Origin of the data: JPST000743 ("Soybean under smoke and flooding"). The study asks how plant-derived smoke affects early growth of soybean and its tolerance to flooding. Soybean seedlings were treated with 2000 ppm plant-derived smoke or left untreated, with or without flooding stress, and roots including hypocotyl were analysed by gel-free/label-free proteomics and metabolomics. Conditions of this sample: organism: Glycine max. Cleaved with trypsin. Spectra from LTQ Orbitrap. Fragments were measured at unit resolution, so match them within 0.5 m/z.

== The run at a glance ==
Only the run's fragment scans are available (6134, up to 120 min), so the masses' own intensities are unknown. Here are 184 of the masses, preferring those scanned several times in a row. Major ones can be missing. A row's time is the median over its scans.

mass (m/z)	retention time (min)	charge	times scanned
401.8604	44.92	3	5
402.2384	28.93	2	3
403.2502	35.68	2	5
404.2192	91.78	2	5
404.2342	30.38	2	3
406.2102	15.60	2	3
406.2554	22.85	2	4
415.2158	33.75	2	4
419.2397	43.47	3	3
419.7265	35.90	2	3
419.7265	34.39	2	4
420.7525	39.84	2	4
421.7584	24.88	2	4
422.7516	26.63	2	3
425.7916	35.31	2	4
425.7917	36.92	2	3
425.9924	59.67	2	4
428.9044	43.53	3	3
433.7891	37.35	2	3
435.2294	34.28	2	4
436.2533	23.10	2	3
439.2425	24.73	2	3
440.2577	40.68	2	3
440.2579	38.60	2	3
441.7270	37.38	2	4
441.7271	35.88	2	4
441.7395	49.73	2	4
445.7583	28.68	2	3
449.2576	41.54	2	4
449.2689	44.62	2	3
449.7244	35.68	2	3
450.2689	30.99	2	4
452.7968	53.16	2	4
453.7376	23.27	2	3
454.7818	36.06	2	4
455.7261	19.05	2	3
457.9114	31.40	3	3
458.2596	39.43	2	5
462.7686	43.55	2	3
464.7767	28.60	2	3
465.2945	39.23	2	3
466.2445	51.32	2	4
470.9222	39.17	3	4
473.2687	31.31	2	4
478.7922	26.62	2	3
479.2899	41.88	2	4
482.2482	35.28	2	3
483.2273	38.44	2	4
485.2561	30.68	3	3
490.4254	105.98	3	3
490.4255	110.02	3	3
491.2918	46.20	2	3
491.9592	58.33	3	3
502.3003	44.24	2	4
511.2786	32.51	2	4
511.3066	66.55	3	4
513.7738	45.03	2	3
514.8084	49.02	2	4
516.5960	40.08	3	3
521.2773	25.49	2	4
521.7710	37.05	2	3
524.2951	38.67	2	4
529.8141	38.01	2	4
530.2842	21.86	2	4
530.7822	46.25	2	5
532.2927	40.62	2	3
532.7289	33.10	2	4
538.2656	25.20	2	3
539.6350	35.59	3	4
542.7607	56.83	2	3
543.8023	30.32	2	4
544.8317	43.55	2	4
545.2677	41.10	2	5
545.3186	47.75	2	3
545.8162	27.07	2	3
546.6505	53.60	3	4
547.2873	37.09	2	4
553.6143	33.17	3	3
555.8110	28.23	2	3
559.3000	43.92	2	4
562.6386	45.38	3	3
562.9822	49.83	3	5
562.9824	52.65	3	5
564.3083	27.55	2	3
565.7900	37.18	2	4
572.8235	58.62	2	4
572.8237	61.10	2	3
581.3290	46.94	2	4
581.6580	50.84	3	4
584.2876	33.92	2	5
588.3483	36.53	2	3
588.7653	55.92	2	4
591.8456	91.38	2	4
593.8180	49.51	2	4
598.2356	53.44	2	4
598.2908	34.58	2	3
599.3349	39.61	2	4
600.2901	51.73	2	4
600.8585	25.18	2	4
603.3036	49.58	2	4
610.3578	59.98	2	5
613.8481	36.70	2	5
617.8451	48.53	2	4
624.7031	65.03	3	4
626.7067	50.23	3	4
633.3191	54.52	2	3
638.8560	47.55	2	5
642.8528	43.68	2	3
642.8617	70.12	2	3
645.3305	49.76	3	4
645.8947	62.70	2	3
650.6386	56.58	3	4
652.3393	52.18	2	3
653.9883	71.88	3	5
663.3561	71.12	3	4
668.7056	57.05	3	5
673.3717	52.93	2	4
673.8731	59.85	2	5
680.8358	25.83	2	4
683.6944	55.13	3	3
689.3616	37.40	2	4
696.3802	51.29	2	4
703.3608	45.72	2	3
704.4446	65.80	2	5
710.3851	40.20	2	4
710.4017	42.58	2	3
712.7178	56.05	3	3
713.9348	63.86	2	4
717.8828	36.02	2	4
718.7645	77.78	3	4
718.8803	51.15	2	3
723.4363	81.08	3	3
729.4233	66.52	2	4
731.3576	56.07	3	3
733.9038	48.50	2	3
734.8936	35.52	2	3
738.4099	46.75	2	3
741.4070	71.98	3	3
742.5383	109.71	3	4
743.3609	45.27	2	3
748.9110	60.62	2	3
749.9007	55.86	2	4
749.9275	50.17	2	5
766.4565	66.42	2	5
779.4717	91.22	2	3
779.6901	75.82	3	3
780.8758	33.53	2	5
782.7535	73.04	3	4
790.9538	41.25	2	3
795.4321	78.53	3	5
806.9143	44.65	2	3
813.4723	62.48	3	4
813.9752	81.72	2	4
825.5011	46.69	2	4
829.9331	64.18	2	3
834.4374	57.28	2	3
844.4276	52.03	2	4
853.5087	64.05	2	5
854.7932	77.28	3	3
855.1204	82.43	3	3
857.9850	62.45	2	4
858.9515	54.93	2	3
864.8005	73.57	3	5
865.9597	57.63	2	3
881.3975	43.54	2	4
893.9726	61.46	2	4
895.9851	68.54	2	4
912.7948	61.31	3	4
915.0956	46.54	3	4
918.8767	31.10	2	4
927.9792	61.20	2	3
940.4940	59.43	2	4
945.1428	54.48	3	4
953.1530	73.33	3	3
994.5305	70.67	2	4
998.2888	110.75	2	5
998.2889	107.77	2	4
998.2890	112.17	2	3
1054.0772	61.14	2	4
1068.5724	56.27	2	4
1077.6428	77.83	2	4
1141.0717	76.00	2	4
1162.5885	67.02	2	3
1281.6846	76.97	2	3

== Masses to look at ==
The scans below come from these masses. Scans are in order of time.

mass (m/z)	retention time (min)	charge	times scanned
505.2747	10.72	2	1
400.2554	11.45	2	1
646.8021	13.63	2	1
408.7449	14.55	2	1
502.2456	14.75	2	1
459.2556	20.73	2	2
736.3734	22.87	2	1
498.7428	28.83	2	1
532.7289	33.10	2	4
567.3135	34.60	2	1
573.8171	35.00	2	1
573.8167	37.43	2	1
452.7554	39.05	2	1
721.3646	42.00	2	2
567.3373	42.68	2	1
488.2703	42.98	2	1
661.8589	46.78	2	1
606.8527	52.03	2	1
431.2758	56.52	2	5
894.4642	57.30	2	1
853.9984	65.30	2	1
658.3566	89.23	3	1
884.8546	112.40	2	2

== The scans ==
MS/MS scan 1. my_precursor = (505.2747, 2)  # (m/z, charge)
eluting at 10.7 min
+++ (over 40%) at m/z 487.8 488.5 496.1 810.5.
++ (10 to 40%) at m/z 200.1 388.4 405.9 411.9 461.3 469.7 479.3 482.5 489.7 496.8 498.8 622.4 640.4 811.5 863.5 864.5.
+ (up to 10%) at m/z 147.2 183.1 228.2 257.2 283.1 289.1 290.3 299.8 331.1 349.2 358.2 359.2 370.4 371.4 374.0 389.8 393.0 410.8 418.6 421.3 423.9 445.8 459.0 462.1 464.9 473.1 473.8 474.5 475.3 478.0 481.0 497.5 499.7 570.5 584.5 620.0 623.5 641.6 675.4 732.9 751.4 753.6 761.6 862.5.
Sequence: AQGLHDQIK - 0.99
Explained peaks: y1 147.2; b2-NH3 183.1; b2 200.1; b3 257.2; b4 or y3-H2O 370.4; y3 388.4; y7 2+ 405.9; y8 2+ 469.7; a5 479.3; p-H2O 2+ 496.1; b6 622.4; y5 640.4; y5 iso1 641.6; y6 753.6; y7 810.5; y7 iso1 811.5; b8 863.5; b8 iso1 864.5

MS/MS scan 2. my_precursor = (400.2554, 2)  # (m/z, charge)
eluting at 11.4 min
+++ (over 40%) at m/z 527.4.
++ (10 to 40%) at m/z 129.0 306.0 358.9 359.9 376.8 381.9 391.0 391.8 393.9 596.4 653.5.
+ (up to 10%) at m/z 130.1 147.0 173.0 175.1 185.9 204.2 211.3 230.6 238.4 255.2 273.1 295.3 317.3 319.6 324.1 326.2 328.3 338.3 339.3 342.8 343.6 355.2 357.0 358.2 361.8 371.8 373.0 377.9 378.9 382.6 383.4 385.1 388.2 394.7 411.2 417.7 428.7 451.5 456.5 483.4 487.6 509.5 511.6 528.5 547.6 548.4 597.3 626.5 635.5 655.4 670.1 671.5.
Sequence: SGKPLLGK - 0.99
Explained peaks: y1-H2O 129.0; b4 2+ 185.9; y2 204.2; b3-H2O 255.2; y3 317.3; y6 2+ 328.3; y7 2+ 357.0; b5 483.4; y5 527.4; y5 iso1 528.5; b6 596.4; b6 iso1 597.3; b7-H2O 635.5; b7 653.5; y6 655.4

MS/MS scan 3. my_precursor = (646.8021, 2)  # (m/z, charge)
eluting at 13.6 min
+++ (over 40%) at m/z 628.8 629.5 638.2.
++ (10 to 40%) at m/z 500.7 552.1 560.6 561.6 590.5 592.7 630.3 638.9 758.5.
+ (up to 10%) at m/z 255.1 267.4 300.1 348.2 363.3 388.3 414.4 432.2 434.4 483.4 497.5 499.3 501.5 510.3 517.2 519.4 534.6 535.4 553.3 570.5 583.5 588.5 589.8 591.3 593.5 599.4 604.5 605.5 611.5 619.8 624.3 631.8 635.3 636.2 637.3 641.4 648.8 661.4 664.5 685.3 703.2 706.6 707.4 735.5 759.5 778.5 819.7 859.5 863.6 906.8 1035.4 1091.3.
Sequence: ATTC[Carbamidomethyl]TPAPSQMK - 0.99
Explained peaks: y3-H2O 388.3; b5-H2O 517.2; b5 535.4; y10-H2O 2+ 552.1; y5 590.5; p-H2O 2+ 638.2; y6 661.4; y7 758.5; y7 iso1 759.5; y8 859.5

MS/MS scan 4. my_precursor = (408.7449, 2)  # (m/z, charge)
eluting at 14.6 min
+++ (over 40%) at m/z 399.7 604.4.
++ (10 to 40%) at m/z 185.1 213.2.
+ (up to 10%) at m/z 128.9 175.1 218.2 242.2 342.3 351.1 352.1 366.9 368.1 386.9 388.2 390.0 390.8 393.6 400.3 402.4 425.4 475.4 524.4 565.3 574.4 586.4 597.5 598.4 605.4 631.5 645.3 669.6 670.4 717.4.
Sequence: VIESLQK - 0.90 or IVESQIK - 0.10
Explained peaks, assuming the first: a2 185.1; b2 213.2; b3 342.3; p-H2O 2+ 399.7; y4 475.4; y5-H2O 586.4; y5 604.4; y5 iso1 605.4; b6 670.4; y6 717.4

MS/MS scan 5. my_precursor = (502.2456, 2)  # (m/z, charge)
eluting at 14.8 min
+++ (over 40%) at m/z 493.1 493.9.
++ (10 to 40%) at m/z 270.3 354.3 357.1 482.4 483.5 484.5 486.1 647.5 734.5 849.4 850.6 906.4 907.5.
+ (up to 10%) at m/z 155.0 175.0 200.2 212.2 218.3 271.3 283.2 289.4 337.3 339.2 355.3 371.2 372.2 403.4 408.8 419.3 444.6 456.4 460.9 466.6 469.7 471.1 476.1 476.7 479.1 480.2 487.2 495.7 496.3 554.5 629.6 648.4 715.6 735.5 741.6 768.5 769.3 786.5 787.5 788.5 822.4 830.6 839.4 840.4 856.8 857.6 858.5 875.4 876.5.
Sequence: PGDSFPNAAK - 0.99
Explained peaks: y2-H2O 200.2; y2 218.3; b3 270.3; y3 289.4; b4-H2O 339.2; b4 357.1; y4 403.4; y5-H2O 482.4; y5-NH3 483.5; b5-H2O 486.1; b5-H2O iso1 487.2; p-H2O 2+ 493.1; y6 647.5; y6 iso1 648.4; y7 734.5; y7 iso1 735.5; b8-H2O 768.5; b8-NH3 769.3; b8 786.5; b9-H2O 839.4; b9-NH3 840.4; y8 849.4; b9 857.6; b9 iso1 858.5; y9 906.4; y9 iso1 907.5

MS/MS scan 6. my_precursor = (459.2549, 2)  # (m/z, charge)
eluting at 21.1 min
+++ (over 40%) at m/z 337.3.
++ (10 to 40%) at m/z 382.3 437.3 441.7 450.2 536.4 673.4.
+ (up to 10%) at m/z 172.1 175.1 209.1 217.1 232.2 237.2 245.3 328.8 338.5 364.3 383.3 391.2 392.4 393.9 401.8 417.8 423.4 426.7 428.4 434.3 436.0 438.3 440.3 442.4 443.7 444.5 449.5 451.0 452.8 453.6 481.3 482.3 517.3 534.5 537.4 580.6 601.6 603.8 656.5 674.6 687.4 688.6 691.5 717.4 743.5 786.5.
Sequence: MLHVVYR - 0.99
Explained peaks: a2 217.1; b2 245.3; y5 2+ 337.3; b3-H2O 364.3; b3 382.3; b3 iso1 383.3; y6 2+ 393.9; y3 437.3; y3 iso1 438.3; p-H2O 2+ 450.2; b4 481.3; b4 iso1 482.3; y4 536.4; y4 iso1 537.4; y5-NH3 656.5; y5 673.4; y6 786.5

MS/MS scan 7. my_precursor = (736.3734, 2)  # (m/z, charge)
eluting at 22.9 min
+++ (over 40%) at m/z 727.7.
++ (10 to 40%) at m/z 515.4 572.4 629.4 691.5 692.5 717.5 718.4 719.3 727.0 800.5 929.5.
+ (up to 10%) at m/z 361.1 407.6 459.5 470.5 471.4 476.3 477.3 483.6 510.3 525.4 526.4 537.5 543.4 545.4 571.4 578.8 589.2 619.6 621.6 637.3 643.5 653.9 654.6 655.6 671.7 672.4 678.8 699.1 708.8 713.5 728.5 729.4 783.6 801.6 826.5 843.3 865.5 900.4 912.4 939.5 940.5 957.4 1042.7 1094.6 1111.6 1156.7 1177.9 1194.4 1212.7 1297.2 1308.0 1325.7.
Sequence: SVENLEGNGGPGTIK - 0.99
Explained peaks: y3 361.1; y5 515.4; b5-H2O 525.4; b5-NH3 526.4; b5 543.4; y6 572.4; y12 2+ 578.8; y7 629.4; y13 2+ 643.5; b6 672.4; p-H2O 2+ 727.7; b7 729.4; y9 800.5; y9 iso1 801.6; b9 900.4; y10 929.5; b10-H2O 939.5; b10-NH3 940.5; b10 957.4; y11 1042.7; b12-NH3 1094.6; b12 1111.6; y12 1156.7; b13 1212.7; b14 1325.7

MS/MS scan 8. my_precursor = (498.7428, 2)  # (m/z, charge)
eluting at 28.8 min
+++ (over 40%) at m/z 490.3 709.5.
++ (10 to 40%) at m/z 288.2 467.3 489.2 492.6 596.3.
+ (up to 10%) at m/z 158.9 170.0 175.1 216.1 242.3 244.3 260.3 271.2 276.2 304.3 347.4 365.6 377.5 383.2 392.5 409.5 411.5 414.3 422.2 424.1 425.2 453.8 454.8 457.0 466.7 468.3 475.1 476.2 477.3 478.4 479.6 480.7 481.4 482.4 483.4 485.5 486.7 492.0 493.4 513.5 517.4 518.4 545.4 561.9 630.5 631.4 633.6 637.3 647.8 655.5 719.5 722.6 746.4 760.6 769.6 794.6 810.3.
Sequence: WTIEYER - 0.99
Explained peaks: y1 175.1; a2 260.3; b2 288.2; y2 304.3; b3-H2O 383.2; y3 467.3; y3 iso1 468.3; y4 596.3; y5 709.5

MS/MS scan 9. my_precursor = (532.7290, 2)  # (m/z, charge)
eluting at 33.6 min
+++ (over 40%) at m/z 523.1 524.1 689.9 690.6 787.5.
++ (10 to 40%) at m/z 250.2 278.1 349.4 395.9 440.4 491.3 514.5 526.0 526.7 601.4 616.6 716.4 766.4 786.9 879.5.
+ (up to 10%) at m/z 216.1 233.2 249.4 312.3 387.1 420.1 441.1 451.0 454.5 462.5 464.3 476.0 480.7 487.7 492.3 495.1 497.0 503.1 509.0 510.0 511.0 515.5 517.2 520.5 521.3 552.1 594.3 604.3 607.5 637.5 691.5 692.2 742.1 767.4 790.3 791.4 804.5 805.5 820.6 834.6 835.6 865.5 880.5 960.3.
Sequence: NYADFC[Carbamidomethyl]FK - 0.98
Explained peaks: a2 250.2; b2 278.1; b3 349.4; y3 454.5; b4 464.3; y7 2+ 476.0; p-H2O 2+ 524.1; b5-NH3 594.3; y4 601.4; y5 716.4; y6 787.5

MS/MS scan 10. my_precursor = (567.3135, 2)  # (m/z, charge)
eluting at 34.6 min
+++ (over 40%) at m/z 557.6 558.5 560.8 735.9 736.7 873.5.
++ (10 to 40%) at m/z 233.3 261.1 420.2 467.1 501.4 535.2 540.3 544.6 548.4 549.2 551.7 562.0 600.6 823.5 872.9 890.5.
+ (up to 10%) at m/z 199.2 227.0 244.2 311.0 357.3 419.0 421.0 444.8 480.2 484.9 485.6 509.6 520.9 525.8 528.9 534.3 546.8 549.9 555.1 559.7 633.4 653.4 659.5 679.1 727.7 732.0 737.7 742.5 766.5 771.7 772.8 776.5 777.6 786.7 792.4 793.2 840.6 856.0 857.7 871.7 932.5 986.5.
Sequence: FISDAVGSLPK - 0.95
Explained peaks: a2 233.3; y2 244.2; b2 261.1; y3 357.3; y5 501.4; b5 534.3; y6 600.6; b6 633.4; y7-H2O 653.4; b8 777.6; y9 873.5; b9 890.5

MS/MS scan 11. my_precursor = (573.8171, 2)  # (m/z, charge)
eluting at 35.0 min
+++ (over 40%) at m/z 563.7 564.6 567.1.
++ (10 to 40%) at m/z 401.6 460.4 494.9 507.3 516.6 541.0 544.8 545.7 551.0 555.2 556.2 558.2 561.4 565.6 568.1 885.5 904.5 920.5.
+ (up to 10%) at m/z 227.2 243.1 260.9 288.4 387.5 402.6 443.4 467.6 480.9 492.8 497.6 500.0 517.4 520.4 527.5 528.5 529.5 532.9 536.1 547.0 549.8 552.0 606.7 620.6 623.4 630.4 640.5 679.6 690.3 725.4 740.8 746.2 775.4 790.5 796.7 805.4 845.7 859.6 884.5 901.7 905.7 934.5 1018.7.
Sequence: LLANEVFNAR - 0.98
Explained peaks: b2 227.2; y4 507.3; p-H2O 2+ 564.6; b6-NH3 623.4; b6 640.5; b8-NH3 884.5; b8 901.7; y8 920.5

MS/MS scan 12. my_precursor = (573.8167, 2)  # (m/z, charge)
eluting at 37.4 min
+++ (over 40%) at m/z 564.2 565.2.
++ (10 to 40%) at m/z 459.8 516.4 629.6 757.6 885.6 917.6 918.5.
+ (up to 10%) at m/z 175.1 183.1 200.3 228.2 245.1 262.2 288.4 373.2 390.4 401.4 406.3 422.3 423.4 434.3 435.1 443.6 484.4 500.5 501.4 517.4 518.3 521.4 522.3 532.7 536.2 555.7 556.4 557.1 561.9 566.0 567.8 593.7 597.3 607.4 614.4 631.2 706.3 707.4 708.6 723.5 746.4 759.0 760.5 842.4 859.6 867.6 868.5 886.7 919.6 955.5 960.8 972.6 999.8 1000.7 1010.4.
Sequence: FNQQLDLLR - 0.99
Explained peaks: y1 175.1; b2 262.2; y2 288.4; b3-NH3 373.2; y3 401.4; y7 2+ 443.6; y4 516.4; y4 iso1 517.4; b4 518.3; b5-NH3 614.4; y5 629.6; b6 746.4; y6 757.6; b7-NH3 842.4; b7 859.6; y7-NH3 868.5; y7 885.6; y7 iso1 886.7; b8-NH3 955.5; b8 972.6

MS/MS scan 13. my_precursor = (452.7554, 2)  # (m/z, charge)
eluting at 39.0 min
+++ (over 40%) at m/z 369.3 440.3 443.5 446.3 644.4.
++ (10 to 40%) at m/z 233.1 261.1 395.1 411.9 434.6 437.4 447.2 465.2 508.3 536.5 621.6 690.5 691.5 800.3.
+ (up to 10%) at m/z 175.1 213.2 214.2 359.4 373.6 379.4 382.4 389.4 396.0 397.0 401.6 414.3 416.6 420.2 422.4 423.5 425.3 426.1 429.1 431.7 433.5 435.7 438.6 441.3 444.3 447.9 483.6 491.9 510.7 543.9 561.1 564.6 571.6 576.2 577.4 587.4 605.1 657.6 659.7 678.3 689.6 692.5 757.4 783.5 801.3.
Sequence: FLGFAPPR - 0.99
Explained peaks: y1 175.1; a2 233.1; b2 261.1; y3 369.3; y4 440.3; y4 iso1 441.3; p-H2O 2+ 443.5; b4 465.2; a5 508.3; y5 587.4; y6 644.4; y7 757.4

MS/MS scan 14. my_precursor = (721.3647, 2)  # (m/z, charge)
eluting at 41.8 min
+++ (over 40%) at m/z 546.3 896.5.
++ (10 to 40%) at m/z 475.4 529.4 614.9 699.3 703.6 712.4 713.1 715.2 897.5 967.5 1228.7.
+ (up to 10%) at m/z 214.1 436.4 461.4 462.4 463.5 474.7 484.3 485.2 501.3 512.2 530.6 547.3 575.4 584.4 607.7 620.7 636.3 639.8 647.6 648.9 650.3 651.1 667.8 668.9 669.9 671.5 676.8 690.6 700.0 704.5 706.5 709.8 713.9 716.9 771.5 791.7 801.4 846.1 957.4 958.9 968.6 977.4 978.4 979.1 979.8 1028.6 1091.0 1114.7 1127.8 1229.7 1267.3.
Sequence: NVNFAPGASVFYR - 0.99
Explained peaks: b4 or y9-H2O 2+ 475.4; y9 2+ 484.3; y3 485.2; b5-NH3 529.4; b5-NH3 iso1 530.6; b5 546.3; b5 iso1 547.3; y4 584.4; y11 2+ 614.9; y5 671.5; p-H2O 2+ 712.4; b8 771.5; y8 896.5; y8 iso1 897.5; b10 957.4; y9 967.5; y9 iso1 968.6; y10 1114.7; y11 1228.7; y11 iso1 1229.7

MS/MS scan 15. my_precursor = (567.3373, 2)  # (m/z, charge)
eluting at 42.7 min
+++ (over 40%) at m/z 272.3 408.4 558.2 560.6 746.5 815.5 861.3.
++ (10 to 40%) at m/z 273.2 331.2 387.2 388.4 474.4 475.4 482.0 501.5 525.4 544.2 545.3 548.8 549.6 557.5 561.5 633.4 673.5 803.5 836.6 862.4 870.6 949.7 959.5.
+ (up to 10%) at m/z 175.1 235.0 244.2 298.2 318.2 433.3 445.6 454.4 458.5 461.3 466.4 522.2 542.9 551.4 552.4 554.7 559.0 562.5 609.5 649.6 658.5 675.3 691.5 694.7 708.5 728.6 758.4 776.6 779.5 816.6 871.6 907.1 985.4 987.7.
Sequence: LALYTALGGVR - 0.99
Explained peaks: y1 175.1; b3 298.2; y3 331.2; y4 388.4; b4 461.3; y9 2+ 475.4; y5 501.5; p-H2O 2+ 558.2; b6 633.4; y7 673.5; b7-H2O 728.6; b7 746.5; b8 803.5; y8 836.6; y9 949.7; b10 959.5

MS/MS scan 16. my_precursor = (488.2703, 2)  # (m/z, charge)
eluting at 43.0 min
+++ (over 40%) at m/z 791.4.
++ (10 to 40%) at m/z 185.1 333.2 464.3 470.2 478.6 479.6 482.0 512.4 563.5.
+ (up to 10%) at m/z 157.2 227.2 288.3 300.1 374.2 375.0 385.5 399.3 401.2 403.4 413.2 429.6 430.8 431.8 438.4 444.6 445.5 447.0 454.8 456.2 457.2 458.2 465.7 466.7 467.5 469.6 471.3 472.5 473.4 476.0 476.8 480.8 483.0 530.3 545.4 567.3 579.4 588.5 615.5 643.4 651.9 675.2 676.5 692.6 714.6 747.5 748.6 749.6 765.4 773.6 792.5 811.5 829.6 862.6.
Sequence: LADLVMWK - 0.90
Explained peaks: a2 157.2; b2 185.1; b3 300.1; y2 333.2; b4 413.2; y7 2+ 431.8; y3 464.3; p-H2O 2+ 479.6; b5 512.4; y4 563.5; b6 643.4; y5 676.5; y6-H2O 773.6; y6 791.4; y6 iso1 792.5; b7-H2O 811.5; b7 829.6; y7 862.6

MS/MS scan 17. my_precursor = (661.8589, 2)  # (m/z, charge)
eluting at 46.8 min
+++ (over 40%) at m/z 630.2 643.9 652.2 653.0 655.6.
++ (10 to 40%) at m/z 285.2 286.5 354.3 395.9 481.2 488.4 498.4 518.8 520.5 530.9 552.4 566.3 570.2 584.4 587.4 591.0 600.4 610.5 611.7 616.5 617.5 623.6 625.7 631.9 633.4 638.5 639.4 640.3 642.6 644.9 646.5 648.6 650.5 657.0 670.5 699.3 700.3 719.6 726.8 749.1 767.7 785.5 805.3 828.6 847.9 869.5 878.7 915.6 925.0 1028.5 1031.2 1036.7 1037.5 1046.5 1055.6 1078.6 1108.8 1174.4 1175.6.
Sequence: FPYSQLVEIAR - 0.99
Explained peaks: y4 488.4; y5 587.4; y7 828.6; y8 915.6; y9 1078.6; y10 1175.6

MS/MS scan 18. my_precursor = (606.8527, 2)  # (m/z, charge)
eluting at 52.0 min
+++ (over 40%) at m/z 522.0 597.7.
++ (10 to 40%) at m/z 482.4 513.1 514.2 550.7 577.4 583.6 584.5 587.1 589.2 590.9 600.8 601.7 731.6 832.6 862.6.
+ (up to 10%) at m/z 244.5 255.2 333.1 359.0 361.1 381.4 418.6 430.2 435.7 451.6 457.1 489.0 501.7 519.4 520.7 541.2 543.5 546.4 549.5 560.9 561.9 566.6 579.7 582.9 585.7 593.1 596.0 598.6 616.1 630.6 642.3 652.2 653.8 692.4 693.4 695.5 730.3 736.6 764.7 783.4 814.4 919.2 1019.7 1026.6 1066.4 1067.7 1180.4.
Sequence: IGPLTWDAIVK - 0.50 or IGPLTWDALVK - 0.50
Explained peaks, assuming the first: b4 381.4; y4 430.2; b5 482.4; y9-H2O 2+ 513.1; y9 2+ 522.0; y10 2+ 550.7; p-H2O 2+ 597.7; y6 731.6; b7 783.4; y7 832.6

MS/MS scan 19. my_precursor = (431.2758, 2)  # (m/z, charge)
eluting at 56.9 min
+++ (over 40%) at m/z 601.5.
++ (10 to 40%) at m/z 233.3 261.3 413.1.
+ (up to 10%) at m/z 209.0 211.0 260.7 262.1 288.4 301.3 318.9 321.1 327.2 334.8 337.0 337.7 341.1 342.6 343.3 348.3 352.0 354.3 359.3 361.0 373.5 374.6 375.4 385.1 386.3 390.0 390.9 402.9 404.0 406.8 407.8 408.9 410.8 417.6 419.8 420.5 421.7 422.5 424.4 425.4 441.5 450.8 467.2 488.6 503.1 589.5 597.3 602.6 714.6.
Sequence: FILDLLK - 0.40 or FLLEVLK - 0.10 or FLIEVLK - 0.10
Explained peaks, assuming the first: a2 233.3; b2 261.3; y3 373.5; b3 374.6; p-H2O 2+ 422.5; y4 488.6; y5 601.5; y6 714.6

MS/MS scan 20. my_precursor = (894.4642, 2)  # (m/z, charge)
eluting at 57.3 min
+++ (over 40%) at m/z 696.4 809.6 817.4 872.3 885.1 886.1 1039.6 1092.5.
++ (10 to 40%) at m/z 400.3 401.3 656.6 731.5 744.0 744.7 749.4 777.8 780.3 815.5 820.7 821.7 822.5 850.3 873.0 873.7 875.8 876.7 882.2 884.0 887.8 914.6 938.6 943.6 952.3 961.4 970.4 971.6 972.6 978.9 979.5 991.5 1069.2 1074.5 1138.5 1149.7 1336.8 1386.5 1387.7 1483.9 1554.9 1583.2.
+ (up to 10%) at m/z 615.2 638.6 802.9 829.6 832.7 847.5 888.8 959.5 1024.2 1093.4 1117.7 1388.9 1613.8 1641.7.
Sequence: SFVQSTVTELPFFASK - 0.99
Explained peaks: y6 696.4; b7-H2O 731.5; b7 749.4; y7 809.6; a8 822.5; b8 850.3; p-H2O 2+ 885.1; y8 938.6; b9 979.5; y9 1039.6; b10-H2O 1074.5; b10 1092.5; b10 iso1 1093.4; b12 1336.8; b13 1483.9; b14 1554.9

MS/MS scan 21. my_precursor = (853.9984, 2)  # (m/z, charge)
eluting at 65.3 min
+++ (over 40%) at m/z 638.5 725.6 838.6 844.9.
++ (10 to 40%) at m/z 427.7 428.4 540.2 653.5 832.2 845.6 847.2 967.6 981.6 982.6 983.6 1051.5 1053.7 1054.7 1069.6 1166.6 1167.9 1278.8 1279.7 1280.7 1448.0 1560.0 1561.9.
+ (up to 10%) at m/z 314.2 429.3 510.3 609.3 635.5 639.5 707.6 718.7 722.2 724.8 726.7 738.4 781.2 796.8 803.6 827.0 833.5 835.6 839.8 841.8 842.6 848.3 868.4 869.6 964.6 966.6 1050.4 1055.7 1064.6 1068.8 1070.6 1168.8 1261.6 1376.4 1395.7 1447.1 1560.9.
Sequence: LPTDILSQ[Deamidated]ISPLPALK - 0.98
Explained peaks: y3-NH3 314.2; y4 428.4; y4 iso1 429.3; b5 540.2; b6-H2O 635.5; y6 638.5; y6 iso1 639.5; b6 653.5; y7-H2O 707.6; y7 725.6; y7 iso1 726.7; y8 838.6; p-H2O 2+ 844.9; b8 869.6; b9-H2O 964.6; y9 967.6; b9 982.6; b9 iso1 983.6; y10 1054.7; y10 iso1 1055.7; b10 1069.6; b10 iso1 1070.6; b11 1166.6; y11 1167.9; y11 iso1 1168.8; b12 1279.7; y13 1395.7; b14 1448.0

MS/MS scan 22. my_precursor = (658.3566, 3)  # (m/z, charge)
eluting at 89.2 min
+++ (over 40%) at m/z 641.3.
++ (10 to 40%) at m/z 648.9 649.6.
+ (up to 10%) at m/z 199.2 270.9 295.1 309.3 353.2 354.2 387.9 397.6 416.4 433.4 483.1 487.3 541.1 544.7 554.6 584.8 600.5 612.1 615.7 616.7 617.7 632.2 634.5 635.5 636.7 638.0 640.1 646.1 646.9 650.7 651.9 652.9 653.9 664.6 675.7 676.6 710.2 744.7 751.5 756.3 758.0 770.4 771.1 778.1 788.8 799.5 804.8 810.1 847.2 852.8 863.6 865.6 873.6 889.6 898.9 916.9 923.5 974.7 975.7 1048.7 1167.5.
Sequence: no reliable match

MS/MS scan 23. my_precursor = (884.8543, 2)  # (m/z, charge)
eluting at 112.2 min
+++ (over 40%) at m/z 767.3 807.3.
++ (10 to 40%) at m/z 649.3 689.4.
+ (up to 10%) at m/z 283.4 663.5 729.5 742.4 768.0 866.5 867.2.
Sequence: unidentified

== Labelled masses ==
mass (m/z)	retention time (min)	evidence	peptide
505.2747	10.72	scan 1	AQGLHDQIK
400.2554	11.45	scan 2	SGKPLLGK
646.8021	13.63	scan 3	ATTC[Carbamidomethyl]TPAPSQMK
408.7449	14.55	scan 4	VIESLQK
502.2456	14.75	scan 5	PGDSFPNAAK
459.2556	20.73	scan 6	MLHVVYR
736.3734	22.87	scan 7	SVENLEGNGGPGTIK
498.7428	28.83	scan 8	WTIEYER
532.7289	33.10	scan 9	NYADFC[Carbamidomethyl]FK
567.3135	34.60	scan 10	FISDAVGSLPK
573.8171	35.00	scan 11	LLANEVFNAR
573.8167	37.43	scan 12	FNQQLDLLR
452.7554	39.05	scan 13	FLGFAPPR
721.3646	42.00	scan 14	NVNFAPGASVFYR
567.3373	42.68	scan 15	LALYTALGGVR
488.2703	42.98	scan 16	LADLVMWK
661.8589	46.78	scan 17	FPYSQLVEIAR
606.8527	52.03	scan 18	IGPLTWDAIVK (I or L uncertain)
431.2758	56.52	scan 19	FILDLLK (only a guess)
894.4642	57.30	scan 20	SFVQSTVTELPFFASK
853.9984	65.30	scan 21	LPTDILSQ[Deamidated]ISPLPALK
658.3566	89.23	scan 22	unknown
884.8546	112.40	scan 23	unknown